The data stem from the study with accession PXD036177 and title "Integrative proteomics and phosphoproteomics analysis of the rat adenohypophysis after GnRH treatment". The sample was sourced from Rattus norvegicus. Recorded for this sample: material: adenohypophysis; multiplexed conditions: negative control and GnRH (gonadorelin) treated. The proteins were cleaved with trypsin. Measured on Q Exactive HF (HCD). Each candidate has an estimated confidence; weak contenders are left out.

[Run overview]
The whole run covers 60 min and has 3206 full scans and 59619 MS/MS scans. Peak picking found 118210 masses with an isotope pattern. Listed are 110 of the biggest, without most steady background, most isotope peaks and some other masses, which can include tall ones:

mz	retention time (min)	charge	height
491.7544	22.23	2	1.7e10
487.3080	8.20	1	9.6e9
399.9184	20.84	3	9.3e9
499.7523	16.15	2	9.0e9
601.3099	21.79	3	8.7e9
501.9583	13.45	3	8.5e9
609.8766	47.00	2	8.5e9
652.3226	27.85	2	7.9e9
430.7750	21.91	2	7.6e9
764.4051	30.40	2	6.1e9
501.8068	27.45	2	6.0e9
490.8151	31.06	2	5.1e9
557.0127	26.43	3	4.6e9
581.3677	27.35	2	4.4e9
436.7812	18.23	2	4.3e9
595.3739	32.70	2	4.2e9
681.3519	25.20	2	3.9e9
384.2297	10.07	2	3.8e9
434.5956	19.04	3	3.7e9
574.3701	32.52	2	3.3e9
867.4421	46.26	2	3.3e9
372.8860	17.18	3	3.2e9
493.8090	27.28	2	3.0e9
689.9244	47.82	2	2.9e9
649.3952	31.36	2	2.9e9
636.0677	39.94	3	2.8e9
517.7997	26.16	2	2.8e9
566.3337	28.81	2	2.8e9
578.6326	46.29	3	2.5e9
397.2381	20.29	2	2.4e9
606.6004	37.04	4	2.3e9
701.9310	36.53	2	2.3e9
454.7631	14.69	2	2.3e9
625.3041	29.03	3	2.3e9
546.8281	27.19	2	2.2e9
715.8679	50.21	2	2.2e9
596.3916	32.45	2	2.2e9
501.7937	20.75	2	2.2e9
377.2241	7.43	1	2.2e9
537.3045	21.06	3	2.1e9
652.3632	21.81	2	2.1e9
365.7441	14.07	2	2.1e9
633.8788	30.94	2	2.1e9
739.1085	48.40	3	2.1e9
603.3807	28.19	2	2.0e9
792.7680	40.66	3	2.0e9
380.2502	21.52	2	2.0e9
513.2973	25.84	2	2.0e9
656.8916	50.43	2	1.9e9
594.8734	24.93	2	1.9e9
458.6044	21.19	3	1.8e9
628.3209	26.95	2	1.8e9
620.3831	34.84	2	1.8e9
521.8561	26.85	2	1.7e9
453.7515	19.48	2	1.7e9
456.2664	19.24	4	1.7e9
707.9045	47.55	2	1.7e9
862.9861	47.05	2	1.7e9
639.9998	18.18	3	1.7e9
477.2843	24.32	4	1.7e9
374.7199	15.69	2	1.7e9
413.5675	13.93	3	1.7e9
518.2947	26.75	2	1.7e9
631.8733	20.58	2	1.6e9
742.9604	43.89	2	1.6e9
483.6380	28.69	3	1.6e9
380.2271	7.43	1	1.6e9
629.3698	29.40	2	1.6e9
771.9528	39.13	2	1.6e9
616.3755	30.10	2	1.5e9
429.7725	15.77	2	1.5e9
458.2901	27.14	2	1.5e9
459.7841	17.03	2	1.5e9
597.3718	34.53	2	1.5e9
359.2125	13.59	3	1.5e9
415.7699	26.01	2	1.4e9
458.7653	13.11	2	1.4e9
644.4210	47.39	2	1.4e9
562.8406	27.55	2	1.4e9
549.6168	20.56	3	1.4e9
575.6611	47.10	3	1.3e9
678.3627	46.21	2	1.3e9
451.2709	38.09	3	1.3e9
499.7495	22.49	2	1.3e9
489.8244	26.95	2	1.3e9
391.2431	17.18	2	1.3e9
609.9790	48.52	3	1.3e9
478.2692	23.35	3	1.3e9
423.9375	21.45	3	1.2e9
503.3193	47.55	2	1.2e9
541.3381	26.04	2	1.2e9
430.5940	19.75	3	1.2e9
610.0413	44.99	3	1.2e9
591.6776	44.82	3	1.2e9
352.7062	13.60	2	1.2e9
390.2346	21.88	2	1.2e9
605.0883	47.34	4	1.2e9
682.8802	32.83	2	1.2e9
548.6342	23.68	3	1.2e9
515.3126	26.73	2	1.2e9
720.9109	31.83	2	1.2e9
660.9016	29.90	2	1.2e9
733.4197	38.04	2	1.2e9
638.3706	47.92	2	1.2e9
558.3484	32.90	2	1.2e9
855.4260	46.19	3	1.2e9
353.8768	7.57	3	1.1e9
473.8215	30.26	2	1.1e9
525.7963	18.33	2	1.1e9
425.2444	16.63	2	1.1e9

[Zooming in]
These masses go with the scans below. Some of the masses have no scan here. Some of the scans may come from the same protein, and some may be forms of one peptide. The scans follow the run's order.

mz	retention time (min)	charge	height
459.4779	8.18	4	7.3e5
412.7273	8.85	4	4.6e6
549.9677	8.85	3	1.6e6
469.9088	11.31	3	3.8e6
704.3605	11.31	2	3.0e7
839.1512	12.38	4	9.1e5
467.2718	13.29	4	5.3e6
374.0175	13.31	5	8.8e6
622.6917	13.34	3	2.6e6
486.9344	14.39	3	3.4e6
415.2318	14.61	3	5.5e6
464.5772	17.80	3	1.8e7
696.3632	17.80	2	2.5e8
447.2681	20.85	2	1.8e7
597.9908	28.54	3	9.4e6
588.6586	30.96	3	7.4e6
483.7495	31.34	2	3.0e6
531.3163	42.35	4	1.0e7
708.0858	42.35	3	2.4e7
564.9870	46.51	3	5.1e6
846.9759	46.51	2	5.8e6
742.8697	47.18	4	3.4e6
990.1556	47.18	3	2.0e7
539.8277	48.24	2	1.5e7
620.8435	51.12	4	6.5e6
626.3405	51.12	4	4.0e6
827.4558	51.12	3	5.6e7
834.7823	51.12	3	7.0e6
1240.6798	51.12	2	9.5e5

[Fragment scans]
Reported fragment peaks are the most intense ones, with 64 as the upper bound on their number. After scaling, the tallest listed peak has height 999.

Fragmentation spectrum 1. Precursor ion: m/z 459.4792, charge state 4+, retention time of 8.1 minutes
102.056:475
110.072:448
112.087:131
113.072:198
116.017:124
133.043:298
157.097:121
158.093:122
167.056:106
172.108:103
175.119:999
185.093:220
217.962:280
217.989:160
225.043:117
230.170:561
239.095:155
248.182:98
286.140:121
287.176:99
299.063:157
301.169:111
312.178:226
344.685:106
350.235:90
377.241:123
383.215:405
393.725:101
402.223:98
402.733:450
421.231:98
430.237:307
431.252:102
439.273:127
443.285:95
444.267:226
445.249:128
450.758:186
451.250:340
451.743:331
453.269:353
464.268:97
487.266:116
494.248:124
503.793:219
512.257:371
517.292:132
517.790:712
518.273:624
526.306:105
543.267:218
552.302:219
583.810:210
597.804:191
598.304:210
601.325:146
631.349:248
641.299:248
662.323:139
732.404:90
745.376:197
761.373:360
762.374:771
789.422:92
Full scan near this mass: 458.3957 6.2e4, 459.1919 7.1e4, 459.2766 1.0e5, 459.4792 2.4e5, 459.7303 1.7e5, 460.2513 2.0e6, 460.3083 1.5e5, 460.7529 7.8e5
What each peak is: 102.056 Imm-E, 110.072 Imm-H, 112.087 Imm-R-17, 133.043 Imm-C(cam), 158.093 y1-17, 175.119 y1, 230.170 cleaved tag, 312.178 y2, 383.215 y3, 444.267 b4-18^2+, 453.269 b4^2+, 494.248 y4-18, 512.257 y4, 517.790 b5^2+, 597.804 b6^2+, 598.304 b6^2+ iso1, 641.299 y5, 662.323 b7^2+
Possible peptides: {"(+229.16)-K(+229.16)C(+57.02)GTEC(+57.02)EEAHR": "very high, 99%"}
Source protein: SNF2 histone linker PHD RING helicase (Shprh, A0A8I6A1C4)

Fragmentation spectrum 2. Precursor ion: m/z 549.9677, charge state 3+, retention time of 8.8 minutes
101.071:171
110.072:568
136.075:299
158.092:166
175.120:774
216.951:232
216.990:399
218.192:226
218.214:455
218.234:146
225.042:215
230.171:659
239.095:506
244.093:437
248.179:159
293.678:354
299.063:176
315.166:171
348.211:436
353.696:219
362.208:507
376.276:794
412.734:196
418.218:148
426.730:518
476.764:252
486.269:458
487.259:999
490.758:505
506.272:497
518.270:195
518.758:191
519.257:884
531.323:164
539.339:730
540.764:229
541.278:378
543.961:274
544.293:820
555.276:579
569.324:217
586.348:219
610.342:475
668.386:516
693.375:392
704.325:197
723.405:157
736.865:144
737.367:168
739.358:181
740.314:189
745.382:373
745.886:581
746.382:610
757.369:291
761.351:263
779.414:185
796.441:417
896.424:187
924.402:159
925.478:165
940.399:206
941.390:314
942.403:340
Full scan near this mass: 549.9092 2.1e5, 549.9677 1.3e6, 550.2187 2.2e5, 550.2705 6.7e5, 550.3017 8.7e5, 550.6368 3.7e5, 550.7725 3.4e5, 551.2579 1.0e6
What each peak is: 101.071 Imm-Q, 110.072 Imm-H, 136.075 Imm-Y, 230.171 cleaved tag, 293.678 b3^2+, 353.696 b4-17^2+, 362.208 b4^2+, 376.276 y1, 418.218 b5-17^2+, 426.730 b5^2+, 490.758 b6^2+, 539.339 y2, 543.961 precursor-18^3+, 544.293 precursor-17^3+, 555.276 b7^2+, 569.324 b3-17, 586.348 b3, 668.386 y3, 723.405 b4, 779.414 y4-17, 796.441 y4, 925.478 y5
Possible peptides: {"(+229.16)-RAEHEQEYK(+229.16)": "very high, 99%"}
Source protein: non-specific serine/threonine protein kinase (Tnik, A0A8I5ZQ07)

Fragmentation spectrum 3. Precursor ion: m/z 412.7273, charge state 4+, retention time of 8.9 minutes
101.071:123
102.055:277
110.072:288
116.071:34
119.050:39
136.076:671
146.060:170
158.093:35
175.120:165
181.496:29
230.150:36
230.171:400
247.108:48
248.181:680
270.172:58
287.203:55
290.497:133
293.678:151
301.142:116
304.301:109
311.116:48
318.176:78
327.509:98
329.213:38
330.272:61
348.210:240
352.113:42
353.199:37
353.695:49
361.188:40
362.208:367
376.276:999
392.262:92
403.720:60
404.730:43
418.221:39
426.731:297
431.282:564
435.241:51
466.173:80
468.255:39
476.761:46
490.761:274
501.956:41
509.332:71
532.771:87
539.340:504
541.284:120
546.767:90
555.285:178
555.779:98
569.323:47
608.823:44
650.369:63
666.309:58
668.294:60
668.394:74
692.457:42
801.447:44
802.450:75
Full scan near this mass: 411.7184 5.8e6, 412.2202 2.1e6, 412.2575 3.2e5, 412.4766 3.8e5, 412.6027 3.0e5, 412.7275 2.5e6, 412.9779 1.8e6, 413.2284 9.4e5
The same neutral mass as scan 2, in a different charge state and at about the same time. Recurring here: that scan's b3^2+, b4^2+, b5^2+, b6^2+, b7^2+, y1 and y2.
What each peak is: 101.071 Imm-Q, 102.055 Imm-E, 110.072 Imm-H, 136.076 Imm-Y, 230.171 cleaved tag, 270.172 y2^2+, 293.678 b3^2+, 327.509 b6^3+, 353.199 b4-18^2+, 353.695 b4-17^2+, 362.208 b4^2+, 376.276 y1, 418.221 b5-17^2+, 426.731 b5^2+, 490.761 b6^2+, 539.340 y2, 546.767 b7-17^2+, 555.285 b7^2+, 569.323 b3-17, 650.369 y3-18
Possible peptides: {"(+229.16)-RAEHEQEYK(+229.16)": "very high, 99%"}
Source protein: non-specific serine/threonine protein kinase (Tnik, A0A8I5ZQ07)

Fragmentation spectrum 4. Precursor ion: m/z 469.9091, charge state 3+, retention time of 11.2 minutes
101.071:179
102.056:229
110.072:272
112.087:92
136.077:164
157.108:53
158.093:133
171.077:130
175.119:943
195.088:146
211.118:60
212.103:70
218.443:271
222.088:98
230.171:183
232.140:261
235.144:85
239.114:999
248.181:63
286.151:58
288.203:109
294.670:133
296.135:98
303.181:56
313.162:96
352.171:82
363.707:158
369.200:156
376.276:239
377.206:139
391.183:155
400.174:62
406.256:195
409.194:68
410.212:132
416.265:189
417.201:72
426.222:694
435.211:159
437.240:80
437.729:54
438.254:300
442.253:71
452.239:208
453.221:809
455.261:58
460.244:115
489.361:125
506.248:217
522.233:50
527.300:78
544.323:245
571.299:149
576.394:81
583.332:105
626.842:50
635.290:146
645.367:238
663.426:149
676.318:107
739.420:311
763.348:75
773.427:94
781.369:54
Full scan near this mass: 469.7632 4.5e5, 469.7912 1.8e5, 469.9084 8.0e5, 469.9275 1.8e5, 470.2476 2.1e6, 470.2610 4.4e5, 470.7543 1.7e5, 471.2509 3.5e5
What each peak is: 101.071 Imm-Q, 102.056 Imm-E, 112.087 Imm-R-17, 157.108 y1-18, 158.093 y1-17, 175.119 y1, 230.171 cleaved tag, 288.203 y2, 377.206 b1, 416.265 y3, 442.253 b2-64, 506.248 b2, 527.300 y4-17, 544.323 y4, 635.290 b3, 645.367 y5, 763.348 b4, 773.427 y6
Possible peptides: {"(+229.16)-M(+15.99)EEQTQQIR": "very high, 99%"}
Source protein: Apolipoprotein E (Apoe, P02650)

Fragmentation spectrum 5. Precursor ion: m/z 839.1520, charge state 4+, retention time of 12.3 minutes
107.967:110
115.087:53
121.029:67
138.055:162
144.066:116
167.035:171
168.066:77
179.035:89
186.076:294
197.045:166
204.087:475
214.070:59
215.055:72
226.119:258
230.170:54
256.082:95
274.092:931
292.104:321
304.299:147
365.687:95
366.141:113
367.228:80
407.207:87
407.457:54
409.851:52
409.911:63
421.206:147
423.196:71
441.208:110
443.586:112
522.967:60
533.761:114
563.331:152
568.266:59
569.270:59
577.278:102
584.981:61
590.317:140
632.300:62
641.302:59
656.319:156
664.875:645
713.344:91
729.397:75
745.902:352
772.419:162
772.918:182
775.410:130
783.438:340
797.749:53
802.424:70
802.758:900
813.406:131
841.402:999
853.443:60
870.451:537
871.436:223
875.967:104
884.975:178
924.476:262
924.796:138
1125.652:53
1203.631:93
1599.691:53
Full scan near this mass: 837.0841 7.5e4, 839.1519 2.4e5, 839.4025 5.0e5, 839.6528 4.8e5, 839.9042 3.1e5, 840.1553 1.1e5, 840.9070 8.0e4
What each peak is: nothing assigned
Possible peptides: not identified

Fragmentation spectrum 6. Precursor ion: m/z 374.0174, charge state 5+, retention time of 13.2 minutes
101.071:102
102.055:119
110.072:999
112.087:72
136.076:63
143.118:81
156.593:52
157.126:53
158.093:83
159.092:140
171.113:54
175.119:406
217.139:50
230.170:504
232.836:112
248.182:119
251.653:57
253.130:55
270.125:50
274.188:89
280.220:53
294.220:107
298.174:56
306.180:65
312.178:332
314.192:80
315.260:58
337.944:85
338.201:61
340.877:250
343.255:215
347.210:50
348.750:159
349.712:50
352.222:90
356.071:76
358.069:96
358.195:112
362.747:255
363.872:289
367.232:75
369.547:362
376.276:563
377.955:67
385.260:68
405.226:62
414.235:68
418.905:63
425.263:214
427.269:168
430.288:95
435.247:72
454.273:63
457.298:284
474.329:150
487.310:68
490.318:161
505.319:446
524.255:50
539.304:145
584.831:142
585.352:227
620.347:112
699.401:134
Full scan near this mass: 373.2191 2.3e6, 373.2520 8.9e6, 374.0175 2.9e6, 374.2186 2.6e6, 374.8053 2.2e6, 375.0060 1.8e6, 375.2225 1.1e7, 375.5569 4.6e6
What each peak is: 102.055 Imm-E, 110.072 Imm-H, 159.092 Imm-W, 230.170 cleaved tag, 294.220 b1^2+, 314.192 y3^2+, 347.210 b4^3+, 349.712 y4^2+, 362.747 b2^2+, 376.276 y1, 405.226 y5-18^2+, 414.235 y5^2+, 427.269 b3^2+, 490.318 y2, 584.831 b5^2+, 620.347 b6^2+
Possible peptides: {"(+229.16)-K(+229.16)HEWEAHNK(+229.16)": "very high, 99%"}
Source protein: Spectrin beta chain (Sptbn1, A6JQC5)

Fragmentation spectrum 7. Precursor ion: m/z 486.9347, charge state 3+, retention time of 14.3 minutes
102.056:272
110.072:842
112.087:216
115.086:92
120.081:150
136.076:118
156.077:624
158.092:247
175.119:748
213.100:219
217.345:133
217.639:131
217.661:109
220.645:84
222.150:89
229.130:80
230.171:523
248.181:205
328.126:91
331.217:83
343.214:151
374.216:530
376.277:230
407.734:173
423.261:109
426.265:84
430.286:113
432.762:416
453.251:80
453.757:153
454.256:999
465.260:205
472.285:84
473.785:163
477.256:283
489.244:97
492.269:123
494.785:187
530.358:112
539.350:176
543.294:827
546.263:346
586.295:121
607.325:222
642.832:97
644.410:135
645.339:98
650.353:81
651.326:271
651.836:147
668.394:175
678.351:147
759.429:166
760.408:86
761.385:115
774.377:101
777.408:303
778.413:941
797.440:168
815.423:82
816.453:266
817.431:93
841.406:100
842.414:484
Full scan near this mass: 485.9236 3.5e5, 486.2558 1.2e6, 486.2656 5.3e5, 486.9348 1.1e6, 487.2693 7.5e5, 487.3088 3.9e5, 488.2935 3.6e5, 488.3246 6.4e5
What each peak is: 102.056 Imm-E, 112.087 Imm-R-17, 158.092 y1-17, 175.119 y1, 222.150 b2^2+, 229.130 y2-17, 230.171 cleaved tag, 343.214 b4^2+, 374.216 y3, 407.734 b5^2+, 426.265 b2-17, 489.244 y4, 539.350 b3-17, 543.294 b8^2+, 546.263 y5, 607.325 b9^2+, 645.339 y6, 668.394 b4-17, 774.377 y7, 797.440 b5-17
Possible peptides: {"(+229.16)-GRLEEVGN(+0.98)QAR": "very high, 99%"}
Source protein: Apolipoprotein E (Apoe, P02650)

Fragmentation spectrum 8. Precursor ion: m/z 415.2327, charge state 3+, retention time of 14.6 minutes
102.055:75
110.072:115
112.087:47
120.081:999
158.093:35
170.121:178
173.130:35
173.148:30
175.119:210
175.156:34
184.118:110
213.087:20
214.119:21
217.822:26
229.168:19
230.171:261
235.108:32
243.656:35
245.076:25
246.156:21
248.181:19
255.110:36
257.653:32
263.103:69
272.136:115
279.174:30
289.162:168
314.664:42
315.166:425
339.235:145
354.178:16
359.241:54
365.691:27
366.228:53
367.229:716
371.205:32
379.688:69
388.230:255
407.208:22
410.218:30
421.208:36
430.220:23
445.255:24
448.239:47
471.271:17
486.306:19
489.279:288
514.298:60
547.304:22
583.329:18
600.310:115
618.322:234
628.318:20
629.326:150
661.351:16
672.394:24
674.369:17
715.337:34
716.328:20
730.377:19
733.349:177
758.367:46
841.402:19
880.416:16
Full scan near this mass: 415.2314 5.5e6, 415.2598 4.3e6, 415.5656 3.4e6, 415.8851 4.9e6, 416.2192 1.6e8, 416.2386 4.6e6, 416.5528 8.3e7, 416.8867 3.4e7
What each peak is: 110.072 Imm-H, 112.087 Imm-R-17, 158.093 y1-17, 175.119 y1, 230.171 cleaved tag, 246.156 y2, 359.241 y3, 448.239 b1, 547.304 b2, 583.329 y5, 661.351 b3, 730.377 b4-18
Possible peptides: {"(+229.16)-W(+31.99)VNSHLAR": "low, 40%", "none of these": "low, 60%"}
Source protein: Spectrin beta chain (Sptbn1, A6JQC5), if the peptide is right

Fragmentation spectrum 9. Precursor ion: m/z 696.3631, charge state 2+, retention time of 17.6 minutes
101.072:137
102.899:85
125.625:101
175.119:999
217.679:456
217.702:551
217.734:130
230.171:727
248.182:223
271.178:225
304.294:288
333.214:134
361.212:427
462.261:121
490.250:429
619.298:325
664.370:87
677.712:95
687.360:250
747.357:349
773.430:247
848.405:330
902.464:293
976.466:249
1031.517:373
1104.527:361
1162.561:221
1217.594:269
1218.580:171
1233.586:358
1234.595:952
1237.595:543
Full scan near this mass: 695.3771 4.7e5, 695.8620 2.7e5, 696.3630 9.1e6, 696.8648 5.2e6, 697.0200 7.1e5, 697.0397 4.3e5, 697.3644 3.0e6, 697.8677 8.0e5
Relative to scan 4, the neutral mass is about 15.99 Da lighter. The peaks in common include scan 4's y1 and y6. Shifted by that mass: scan 4's b1 to 361.212, b2 to 490.250, b3 to 619.298, b4 to 747.357.
What each peak is: 101.072 Imm-Q, 175.119 y1, 230.171 cleaved tag, 271.178 y2-17, 333.214 a1, 361.212 b1, 462.261 a2, 490.250 b2, 619.298 b3, 687.360 precursor-18^2+, 747.357 b4, 773.430 y6, 848.405 b5, 902.464 y7, 976.466 b6, 1031.517 y8, 1104.527 b7, 1217.594 b8
Possible peptides: {"(+229.16)-MEEQTQQIR": "very high, 99%"}
Source protein: Apolipoprotein E (Apoe, P02650)

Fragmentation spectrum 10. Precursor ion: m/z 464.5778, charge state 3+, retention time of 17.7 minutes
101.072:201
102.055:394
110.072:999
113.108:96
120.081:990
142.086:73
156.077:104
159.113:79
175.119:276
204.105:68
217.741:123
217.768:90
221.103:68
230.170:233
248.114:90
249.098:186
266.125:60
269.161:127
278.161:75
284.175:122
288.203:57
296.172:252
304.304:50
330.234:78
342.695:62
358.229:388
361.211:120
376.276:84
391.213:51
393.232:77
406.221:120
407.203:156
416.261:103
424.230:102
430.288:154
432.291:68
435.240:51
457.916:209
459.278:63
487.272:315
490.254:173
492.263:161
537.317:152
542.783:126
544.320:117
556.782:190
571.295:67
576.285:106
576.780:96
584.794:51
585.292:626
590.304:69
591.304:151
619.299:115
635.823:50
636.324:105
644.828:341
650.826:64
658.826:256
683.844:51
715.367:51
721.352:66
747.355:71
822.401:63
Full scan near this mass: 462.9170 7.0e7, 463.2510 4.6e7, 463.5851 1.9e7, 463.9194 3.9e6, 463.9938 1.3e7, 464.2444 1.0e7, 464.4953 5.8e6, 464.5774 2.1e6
The same neutral mass as scan 9, at another charge and at about the same time. Shared peaks include scan 9's b1, b2, b3, b4 and y1.
What each peak is: 101.072 Imm-Q, 102.055 Imm-E, 175.119 y1, 230.170 cleaved tag, 288.203 y2, 361.211 b1, 416.261 y3, 490.254 b2, 544.320 y4, 591.304 a3, 619.299 b3, 747.355 b4
Possible peptides: {"(+229.16)-MEEQTQQIR": "high, 90%"}
Source protein: Apolipoprotein E (Apoe, P02650)

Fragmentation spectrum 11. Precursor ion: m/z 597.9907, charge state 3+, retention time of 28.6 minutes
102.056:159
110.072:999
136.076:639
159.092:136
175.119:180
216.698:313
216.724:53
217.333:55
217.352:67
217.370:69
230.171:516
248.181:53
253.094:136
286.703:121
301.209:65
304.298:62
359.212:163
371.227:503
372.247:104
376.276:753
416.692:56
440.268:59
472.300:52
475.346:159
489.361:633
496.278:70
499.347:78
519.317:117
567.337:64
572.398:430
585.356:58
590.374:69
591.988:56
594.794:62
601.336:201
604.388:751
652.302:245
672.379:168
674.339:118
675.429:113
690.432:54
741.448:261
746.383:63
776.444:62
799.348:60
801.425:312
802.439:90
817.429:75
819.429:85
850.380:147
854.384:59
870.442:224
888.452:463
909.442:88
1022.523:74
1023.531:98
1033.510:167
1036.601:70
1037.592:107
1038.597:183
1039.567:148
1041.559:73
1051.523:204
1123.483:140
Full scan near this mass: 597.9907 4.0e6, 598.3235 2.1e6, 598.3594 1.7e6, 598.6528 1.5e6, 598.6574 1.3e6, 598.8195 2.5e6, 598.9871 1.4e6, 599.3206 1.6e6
What each peak is: 102.056 Imm-E, 110.072 Imm-H, 136.076 Imm-Y, 230.171 cleaved tag, 253.094 HD internal, 359.212 b1, 371.227 y4^2+, 376.276 y1, 472.300 b2, 489.361 y2, 496.278 y6^2+, 591.988 precursor-18^3+, 594.794 b8^2+, 601.336 b3, 604.388 y3, 652.302 b9^2+, 672.379 b4, 741.448 y4, 801.425 b5, 870.442 b6-18, 888.452 b6, 1033.510 b7-18, 1051.523 b7
Possible peptides: {"(+229.16)-ELEAESYHDIK(+229.16)": "very high, 99%"}
Source protein: Spectrin beta chain (Sptbn1, A6JQC5)

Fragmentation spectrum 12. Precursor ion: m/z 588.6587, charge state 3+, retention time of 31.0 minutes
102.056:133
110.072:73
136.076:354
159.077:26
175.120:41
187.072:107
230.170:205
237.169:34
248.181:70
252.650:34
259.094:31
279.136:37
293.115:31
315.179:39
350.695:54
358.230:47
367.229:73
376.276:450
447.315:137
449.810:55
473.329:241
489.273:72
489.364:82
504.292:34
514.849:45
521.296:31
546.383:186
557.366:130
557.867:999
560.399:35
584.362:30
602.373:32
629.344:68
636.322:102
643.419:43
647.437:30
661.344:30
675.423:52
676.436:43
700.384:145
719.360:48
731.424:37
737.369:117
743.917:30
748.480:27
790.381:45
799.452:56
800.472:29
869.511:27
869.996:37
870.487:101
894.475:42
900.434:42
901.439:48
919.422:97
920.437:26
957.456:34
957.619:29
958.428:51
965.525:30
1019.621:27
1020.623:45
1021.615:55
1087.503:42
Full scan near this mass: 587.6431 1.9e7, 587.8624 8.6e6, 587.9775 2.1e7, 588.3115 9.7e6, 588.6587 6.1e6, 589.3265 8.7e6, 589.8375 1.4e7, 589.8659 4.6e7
What each peak is: 102.056 Imm-E, 136.076 Imm-Y, 230.170 cleaved tag, 237.169 y2^2+, 376.276 y1, 473.329 y2, 584.362 y3-18, 602.373 y3, 629.344 b4, 700.384 b5, 731.424 y4, 799.452 b6, 870.487 b7, 894.475 y5, 965.525 y6
Possible peptides: {"(+229.16)-GDVQAVAYEEPK(+229.16)": "very high, 99%"}
Source protein: Mothers against decapentaplegic homolog 1 (Smad1, P97588)
Probably co-isolated: (+229.16)-QYDTYGEEGLK(+229.16) [z=3] - 489.364 y2, 521.296 b2, 546.383 y3, 636.322 b3, 675.423 y4, 737.369 b4, 900.434 b5, 957.456 b6

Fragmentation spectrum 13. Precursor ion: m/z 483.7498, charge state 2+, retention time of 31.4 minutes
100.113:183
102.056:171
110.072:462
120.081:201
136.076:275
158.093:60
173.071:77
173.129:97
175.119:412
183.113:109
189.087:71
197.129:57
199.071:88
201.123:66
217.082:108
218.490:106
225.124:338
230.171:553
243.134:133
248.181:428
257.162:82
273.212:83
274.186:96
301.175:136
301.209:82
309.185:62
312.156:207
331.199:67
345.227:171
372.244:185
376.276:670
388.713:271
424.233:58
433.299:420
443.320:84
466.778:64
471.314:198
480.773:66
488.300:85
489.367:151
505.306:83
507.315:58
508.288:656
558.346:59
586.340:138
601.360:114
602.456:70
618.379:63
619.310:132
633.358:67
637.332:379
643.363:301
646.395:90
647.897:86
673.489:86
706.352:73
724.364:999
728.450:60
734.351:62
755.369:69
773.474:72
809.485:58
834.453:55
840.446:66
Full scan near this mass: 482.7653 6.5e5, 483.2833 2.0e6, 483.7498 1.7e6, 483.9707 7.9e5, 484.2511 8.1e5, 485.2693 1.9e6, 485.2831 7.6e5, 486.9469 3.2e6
What each peak is: 102.056 a1, 136.076 Imm-Y, 158.093 y1-17, 175.119 y1, 225.124 b2-18, 243.134 b2, 257.162 y2-17, 274.186 y2, 312.156 b3-18, 345.227 y3, 508.288 y4, 637.332 y5, 706.352 y6-18, 724.364 y6
Possible peptides: {"(+42.01)-SLSEYAVR": "very high, 99%"}
Source protein: Small ribosomal subunit protein mS33 (Mrps33, Q0ZFS4)

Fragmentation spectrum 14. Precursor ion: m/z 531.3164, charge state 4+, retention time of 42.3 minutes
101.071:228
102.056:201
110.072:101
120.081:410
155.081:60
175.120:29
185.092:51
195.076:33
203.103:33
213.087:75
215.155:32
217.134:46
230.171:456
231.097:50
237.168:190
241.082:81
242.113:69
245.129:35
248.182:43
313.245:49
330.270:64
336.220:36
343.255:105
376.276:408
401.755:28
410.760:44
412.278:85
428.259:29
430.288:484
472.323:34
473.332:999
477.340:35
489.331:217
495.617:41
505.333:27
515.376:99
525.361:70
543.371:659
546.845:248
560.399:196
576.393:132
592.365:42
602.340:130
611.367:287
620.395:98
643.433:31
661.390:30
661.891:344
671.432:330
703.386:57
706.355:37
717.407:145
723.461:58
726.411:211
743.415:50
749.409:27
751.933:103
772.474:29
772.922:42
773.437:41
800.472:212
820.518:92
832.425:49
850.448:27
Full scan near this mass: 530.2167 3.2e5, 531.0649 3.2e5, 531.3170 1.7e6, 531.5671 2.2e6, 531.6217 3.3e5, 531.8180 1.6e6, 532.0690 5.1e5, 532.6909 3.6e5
What each peak is: 101.071 Imm-Q, 102.056 Imm-E, 120.081 Imm-F, 203.103 ET-28 internal, 213.087 ET-18 internal, 217.134 FP-28 internal, 230.171 cleaved tag, 231.097 ET internal, 237.168 y2^2+, 245.129 FP internal, 343.255 b1, 376.276 y1, 412.278 b2-18, 430.288 b2, 473.332 y2, 477.340 K(+229.16)F-28 internal, 489.331 y4^2+, 505.333 K(+229.16)F internal, 515.376 a3, 525.361 b3-18, 543.371 b3, 546.845 y5^2+, 602.340 EDK(+229.16) internal, 611.367 y6^2+, 620.395 y3, 643.433 a4, 661.891 y7^2+, 671.432 b4, 703.386 TEDK(+229.16) internal, 717.407 y8-18^2+, 726.411 y8^2+, 743.415 b9-17^2+, 749.409 EDK(+229.16)F internal, 751.933 b9^2+, 772.474 a5, 800.472 b5
Possible peptides: {"(+229.16)-LSLQETEDK(+229.16)FPK(+229.16)": "very high, 99%"}
Source protein: Protein GPR108 (Gpr108, Q6P6V6)

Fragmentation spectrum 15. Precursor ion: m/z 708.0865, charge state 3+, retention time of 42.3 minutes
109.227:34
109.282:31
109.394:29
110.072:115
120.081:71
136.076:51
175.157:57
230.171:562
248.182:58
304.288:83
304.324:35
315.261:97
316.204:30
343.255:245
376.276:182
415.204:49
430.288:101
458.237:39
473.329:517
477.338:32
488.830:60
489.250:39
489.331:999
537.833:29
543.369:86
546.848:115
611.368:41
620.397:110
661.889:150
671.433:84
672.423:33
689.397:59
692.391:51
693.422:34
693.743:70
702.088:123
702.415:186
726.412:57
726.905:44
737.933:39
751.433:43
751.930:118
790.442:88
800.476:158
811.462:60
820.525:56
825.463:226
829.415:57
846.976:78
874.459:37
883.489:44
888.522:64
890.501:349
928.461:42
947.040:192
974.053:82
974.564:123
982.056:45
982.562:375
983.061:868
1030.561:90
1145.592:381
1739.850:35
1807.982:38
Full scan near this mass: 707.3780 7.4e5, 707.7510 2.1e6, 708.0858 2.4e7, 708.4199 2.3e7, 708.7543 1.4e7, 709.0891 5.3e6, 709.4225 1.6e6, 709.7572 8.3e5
The same neutral mass as scan 14, in a different charge state and at about the same time. Shared peaks include that scan's y1, y2, y3, y4^2+, y5^2+, y6^2+, y7^2+ and y8^2+.
What each peak is: 120.081 Imm-F, 230.171 cleaved tag, 315.261 a1, 343.255 b1, 376.276 y1, 430.288 b2, 473.329 y2, 489.331 y4^2+, 543.369 b3, 546.848 y5^2+, 611.368 y6^2+, 620.397 y3, 661.889 y7^2+, 671.433 b4, 702.088 precursor-18^3+, 702.415 precursor-17^3+, 726.412 y8^2+, 751.930 b9^2+, 790.442 y9^2+, 800.476 b5, 825.463 b10^2+, 846.976 y10^2+, 890.501 y11^2+, 1030.561 b7, 1145.592 b8
Possible peptides: {"(+229.16)-LSLQETEDK(+229.16)FPK(+229.16)": "very high, 99%"}
Source protein: Protein GPR108 (Gpr108, Q6P6V6)

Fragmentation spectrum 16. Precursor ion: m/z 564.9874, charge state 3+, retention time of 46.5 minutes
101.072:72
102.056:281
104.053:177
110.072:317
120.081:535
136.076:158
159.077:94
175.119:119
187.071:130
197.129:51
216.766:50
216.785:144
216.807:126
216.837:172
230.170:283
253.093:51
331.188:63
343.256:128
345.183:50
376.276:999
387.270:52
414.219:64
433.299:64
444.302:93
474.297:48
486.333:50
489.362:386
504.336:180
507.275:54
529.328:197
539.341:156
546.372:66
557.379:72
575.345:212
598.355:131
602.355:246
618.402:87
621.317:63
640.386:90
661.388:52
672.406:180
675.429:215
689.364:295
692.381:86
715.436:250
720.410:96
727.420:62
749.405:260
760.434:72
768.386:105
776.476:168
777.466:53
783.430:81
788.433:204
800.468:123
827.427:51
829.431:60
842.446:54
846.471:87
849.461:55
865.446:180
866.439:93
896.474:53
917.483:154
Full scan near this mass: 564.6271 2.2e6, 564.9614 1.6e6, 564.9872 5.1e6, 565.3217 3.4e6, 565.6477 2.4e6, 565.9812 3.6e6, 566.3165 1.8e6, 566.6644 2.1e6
What each peak is: 102.056 Imm-E, 230.170 cleaved tag, 343.256 b1, 376.276 y1, 489.362 y2, 529.328 b2, 618.402 y3, 675.429 y4, 689.364 b3, 760.434 a4, 776.476 y5, 788.433 b4, 917.483 b5
Possible peptides: {"(+229.16)-LWC(+57.02)VETGEIK(+229.16)": "very high, 99%"}
Source protein: Target of rapamycin complex subunit LST8 (Mlst8, Q9Z2K5)

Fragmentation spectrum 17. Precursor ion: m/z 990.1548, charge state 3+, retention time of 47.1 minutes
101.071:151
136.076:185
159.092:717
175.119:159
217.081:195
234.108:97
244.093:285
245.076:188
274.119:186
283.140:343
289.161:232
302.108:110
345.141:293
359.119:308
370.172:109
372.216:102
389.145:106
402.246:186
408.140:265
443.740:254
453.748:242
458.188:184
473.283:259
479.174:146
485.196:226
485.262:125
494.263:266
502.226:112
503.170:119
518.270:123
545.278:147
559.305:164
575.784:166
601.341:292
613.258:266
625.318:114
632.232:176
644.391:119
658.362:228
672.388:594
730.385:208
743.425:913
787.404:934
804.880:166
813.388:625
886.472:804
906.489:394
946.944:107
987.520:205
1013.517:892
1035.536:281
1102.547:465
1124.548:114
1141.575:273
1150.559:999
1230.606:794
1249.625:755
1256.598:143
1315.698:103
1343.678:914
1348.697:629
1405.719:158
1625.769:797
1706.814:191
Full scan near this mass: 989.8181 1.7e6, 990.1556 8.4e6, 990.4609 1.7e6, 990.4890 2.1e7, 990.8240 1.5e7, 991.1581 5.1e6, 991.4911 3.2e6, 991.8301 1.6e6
What each peak is: 101.071 Imm-Q, 159.092 Imm-W, 175.119 y1, 217.081 TD internal, 244.093 DQ internal, 283.140 PGQ internal, 289.161 y2, 345.141 TDQ internal, 370.172 PGQS internal, 402.246 y3, 473.283 y4, 485.196 PGQSD internal, 545.278 b3, 601.341 y5, 613.258 PGQSDQ internal, 658.362 b4, 730.385 y6, 787.404 b5, 804.880 y14-17^2+, 813.388 y14^2+, 886.472 b6, 987.520 b7, 1013.517 y8, 1102.547 b8, 1124.548 y9-17, 1141.575 y9, 1230.606 b9, 1256.598 y10, 1315.698 a10, 1343.678 b10, 1625.769 y14
Possible peptides: {"(+229.16)-EGELEVTDQLPGQSDQPWEQALNR": "very high, 99%"}
Source protein: Apolipoprotein E (Apoe, P02650)

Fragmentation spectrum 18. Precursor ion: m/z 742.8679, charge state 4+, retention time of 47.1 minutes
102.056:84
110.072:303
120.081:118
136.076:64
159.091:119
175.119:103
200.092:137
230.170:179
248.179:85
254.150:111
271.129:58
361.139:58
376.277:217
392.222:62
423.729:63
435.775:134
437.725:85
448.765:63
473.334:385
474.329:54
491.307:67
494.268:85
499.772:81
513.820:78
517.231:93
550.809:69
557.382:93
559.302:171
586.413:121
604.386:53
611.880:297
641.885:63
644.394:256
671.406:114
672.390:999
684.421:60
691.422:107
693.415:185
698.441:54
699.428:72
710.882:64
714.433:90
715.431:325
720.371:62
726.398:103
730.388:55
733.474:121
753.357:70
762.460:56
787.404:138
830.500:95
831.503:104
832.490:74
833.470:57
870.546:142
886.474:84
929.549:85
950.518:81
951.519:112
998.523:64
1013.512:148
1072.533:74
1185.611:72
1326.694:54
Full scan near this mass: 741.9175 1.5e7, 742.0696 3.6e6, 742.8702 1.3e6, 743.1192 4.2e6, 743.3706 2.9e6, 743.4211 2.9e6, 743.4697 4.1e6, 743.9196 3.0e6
The same neutral mass as scan 17, at another charge and at about the same time. Recurring here: that scan's b5, b6, y1, y6 and y8.
What each peak is: 102.056 Imm-E, 159.091 Imm-W, 175.119 y1, 230.170 cleaved tag, 730.388 y6, 787.404 b5, 886.474 b6, 1013.512 y8
Possible peptides: {"(+229.16)-EGELEVTDQLPGQSDQPWEQALNR": "low, 60%", "none of these": "low, 40%"}
Source protein: Apolipoprotein E (Apoe, P02650), if the peptide is right

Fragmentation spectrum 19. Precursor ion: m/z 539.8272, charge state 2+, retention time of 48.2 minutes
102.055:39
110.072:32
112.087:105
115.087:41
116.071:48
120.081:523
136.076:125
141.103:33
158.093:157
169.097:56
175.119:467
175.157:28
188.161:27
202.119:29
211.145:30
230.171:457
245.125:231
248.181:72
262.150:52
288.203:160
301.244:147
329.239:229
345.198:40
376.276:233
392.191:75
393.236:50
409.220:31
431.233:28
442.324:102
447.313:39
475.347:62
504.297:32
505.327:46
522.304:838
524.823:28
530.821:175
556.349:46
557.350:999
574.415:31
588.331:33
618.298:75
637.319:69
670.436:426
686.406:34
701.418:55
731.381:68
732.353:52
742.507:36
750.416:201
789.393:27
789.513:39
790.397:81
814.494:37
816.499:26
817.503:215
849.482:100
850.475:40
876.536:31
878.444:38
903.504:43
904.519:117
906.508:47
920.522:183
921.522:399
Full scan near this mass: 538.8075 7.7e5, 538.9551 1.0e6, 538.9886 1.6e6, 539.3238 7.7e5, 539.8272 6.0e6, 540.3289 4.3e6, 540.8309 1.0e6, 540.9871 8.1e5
What each peak is: 112.087 Imm-R-17, 120.081 Imm-F, 158.093 y1-17, 175.119 y1, 230.171 cleaved tag, 245.125 y2-17, 262.150 y2, 301.244 a1, 329.239 b1, 392.191 y3-17, 409.220 y3, 442.324 b2, 504.297 y4-18, 522.304 y4, 530.821 precursor-18^2+, 557.350 b3, 670.436 b4, 750.416 y6, 789.513 a5, 817.503 b5
Possible peptides: {"(+229.16)-VLDLFSR": "very high, 99%"}
Source protein: N-acetyltransferase family 8 member 2 (Nat8f2, P85118)

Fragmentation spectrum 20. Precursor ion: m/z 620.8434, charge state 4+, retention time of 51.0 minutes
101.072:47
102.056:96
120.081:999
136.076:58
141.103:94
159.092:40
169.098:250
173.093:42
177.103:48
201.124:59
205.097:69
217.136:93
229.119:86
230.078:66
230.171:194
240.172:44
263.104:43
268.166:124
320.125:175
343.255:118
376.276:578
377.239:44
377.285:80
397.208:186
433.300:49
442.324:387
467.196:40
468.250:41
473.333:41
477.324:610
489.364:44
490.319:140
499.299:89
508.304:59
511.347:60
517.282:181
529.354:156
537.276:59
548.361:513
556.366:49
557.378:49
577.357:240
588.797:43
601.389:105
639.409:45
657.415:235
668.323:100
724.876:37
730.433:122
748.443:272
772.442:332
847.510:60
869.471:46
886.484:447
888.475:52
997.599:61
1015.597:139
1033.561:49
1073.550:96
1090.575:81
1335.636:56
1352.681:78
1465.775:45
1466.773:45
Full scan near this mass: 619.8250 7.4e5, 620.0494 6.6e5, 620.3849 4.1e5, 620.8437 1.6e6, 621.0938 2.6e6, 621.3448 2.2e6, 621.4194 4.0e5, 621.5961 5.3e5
What each peak is: 101.072 Imm-Q, 102.056 Imm-E, 120.081 Imm-F, 141.103 PA-28 internal, 169.098 PA internal, 173.093 AT internal, 177.103 FG-28 internal, 201.124 DL-28 internal, 205.097 FG internal, 229.119 DL internal, 230.078 DN internal, 230.171 cleaved tag, 263.104 FD internal, 268.166 PAV internal, 320.125 GFD internal, 343.255 b1, 376.276 y1, 397.208 DLPA internal, 442.324 b2, 467.196 FGFD internal, 468.250 PAVEA internal, 477.324 y2, 499.299 y8-18^2+, 508.304 y8^2+, 511.347 b3-18, 529.354 b3, 548.361 y3, 601.389 y4-18, 639.409 b4-18, 657.415 b4, 730.433 y5-18, 748.443 y5, 772.442 b5, 847.510 y6, 886.484 b6, 1015.597 y8, 1033.561 b7, 1073.550 b8-17, 1090.575 b8, 1335.636 b10-17, 1352.681 b10
Possible peptides: {"(+229.16)-LVSQDNFGFDLPAVEAATK(+229.16)": "very high, 99%"}
Source protein: Spectrin beta chain (Sptbn1, A6JQC5)

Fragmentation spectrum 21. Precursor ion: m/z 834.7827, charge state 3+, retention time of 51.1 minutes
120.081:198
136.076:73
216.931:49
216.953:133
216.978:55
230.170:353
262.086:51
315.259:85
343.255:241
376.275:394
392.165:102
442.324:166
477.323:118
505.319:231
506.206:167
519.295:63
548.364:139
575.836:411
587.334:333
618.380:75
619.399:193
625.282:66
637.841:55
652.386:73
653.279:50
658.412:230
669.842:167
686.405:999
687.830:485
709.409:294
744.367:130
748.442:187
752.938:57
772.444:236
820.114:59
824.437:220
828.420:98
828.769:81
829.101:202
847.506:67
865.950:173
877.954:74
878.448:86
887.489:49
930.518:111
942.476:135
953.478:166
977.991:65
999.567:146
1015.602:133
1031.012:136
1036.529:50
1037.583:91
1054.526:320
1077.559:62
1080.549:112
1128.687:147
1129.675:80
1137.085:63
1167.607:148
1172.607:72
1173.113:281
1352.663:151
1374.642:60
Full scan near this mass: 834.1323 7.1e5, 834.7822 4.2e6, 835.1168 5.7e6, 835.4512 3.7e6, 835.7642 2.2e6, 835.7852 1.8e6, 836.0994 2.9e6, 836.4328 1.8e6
Compared with scan 20, this peptide measures about 21.98 Da heavier. The peaks in common include that scan's b2, b5, y1, y2, y3, y5, y6 and y8. Shifted by that mass: scan 20's b10 to 1374.642.
What each peak is: 120.081 Imm-F, 230.170 cleaved tag, 315.259 a1, 343.255 b1, 376.275 y1, 442.324 b2, 477.323 y2, 548.364 y3, 619.399 y4, 748.442 y5, 772.444 b5, 828.769 precursor-18^3+, 829.101 precursor-17^3+, 847.506 y6, 865.950 y14^2+, 1015.602 y8, 1031.012 y17^2+, 1080.549 y18^2+, 1128.687 y9, 1374.642 b10
Possible peptides: {"(+229.16)-LVSQDNFGFDLPAVEAATK(+229.16) with a sodium ion in place of a proton (+21.982 Da) (unlocalised)": "high, 90%"}
Source protein: Spectrin beta chain (Sptbn1, A6JQC5)

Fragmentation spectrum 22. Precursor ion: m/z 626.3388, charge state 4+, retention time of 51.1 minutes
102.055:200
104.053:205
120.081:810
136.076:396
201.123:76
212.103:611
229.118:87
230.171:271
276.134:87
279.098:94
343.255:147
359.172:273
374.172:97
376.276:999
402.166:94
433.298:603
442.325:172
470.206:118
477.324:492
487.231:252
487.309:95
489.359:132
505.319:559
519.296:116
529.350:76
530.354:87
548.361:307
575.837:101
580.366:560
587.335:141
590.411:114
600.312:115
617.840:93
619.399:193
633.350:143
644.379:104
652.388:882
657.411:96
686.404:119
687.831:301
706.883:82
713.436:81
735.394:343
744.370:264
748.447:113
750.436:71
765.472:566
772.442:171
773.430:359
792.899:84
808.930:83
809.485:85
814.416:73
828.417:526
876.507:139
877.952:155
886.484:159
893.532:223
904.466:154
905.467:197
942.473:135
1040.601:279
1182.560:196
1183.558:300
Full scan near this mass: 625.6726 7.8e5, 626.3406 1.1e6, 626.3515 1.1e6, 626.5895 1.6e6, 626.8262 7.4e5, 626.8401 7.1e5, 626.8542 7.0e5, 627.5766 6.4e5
The same neutral mass and time as scan 21, whose b2, b5, y2, y3, y4 and y5 recur. So it is probably the same peptide, though this scan can't settle it alone.
What each peak is: nothing assigned
Possible peptides: unknown

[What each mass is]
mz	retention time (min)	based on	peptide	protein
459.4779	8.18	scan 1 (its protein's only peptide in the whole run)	(+229.16)-K(+229.16)C(+57.02)GTEC(+57.02)EEAHR	Shprh (rests on one peptide)
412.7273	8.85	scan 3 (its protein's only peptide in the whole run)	(+229.16)-RAEHEQEYK(+229.16)	Tnik (rests on one peptide)
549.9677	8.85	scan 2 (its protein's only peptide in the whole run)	(+229.16)-RAEHEQEYK(+229.16)	Tnik (rests on one peptide)
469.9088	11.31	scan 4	(+229.16)-M(+15.99)EEQTQQIR	Apoe
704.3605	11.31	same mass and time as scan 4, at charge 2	(+229.16)-M(+15.99)EEQTQQIR	Apoe
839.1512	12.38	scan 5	not assigned	-
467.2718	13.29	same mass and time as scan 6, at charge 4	(+229.16)-K(+229.16)HEWEAHNK(+229.16)	Sptbn1
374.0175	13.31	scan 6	(+229.16)-K(+229.16)HEWEAHNK(+229.16)	Sptbn1
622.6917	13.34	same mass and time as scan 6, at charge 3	(+229.16)-K(+229.16)HEWEAHNK(+229.16)	Sptbn1
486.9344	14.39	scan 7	(+229.16)-GRLEEVGN(+0.98)QAR	Apoe
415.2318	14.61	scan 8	(+229.16)-W(+31.99)VNSHLAR (only a guess)	Sptbn1, if the peptide is right
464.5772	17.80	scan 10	(+229.16)-MEEQTQQIR	Apoe
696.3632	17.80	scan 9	(+229.16)-MEEQTQQIR	Apoe
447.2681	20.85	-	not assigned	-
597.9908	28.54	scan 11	(+229.16)-ELEAESYHDIK(+229.16)	Sptbn1
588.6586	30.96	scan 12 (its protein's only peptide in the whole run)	(+229.16)-GDVQAVAYEEPK(+229.16)	Smad1 (rests on one peptide)
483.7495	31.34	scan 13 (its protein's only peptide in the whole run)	(+42.01)-SLSEYAVR	Mrps33 (rests on one peptide)
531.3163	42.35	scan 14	(+229.16)-LSLQETEDK(+229.16)FPK(+229.16)	Gpr108
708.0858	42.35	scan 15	(+229.16)-LSLQETEDK(+229.16)FPK(+229.16)	Gpr108
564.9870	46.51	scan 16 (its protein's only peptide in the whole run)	(+229.16)-LWC(+57.02)VETGEIK(+229.16)	Mlst8 (rests on one peptide)
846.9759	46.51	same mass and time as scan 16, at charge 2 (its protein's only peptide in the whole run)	(+229.16)-LWC(+57.02)VETGEIK(+229.16)	Mlst8 (rests on one peptide)
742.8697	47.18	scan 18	(+229.16)-EGELEVTDQLPGQSDQPWEQALNR (uncertain)	Apoe, if the peptide is right
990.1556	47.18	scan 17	(+229.16)-EGELEVTDQLPGQSDQPWEQALNR	Apoe
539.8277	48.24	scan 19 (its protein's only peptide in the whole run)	(+229.16)-VLDLFSR	Nat8f2 (rests on one peptide)
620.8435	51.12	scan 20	(+229.16)-LVSQDNFGFDLPAVEAATK(+229.16)	Sptbn1
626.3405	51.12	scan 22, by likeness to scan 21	(+229.16)-LVSQDNFGFDLPAVEAATK(+229.16) with a sodium ion in place of a proton (+21.982 Da) (unlocalised)	Sptbn1
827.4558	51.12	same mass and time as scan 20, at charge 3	(+229.16)-LVSQDNFGFDLPAVEAATK(+229.16)	Sptbn1
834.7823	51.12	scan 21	(+229.16)-LVSQDNFGFDLPAVEAATK(+229.16) + a sodium ion in place of a proton (+21.982 Da) (site open)	Sptbn1
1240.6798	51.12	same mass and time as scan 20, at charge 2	(+229.16)-LVSQDNFGFDLPAVEAATK(+229.16)	Sptbn1

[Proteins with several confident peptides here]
- Scans 4, 7, 9, 10 and 17: 3 peptides of Apolipoprotein E (Apoe, P02650). These scans cover residues 19-42, 226-236 and 253-261 of its 312 residues. Scan 18 may belong here too.
- Scans 6, 11, 20 and 21: 3 peptides of Spectrin beta chain (Sptbn1, A6JQC5). These scans cover residues 444-462, 487-497 and 2206-2214 of its 2363 residues. Scan 8 may belong here too.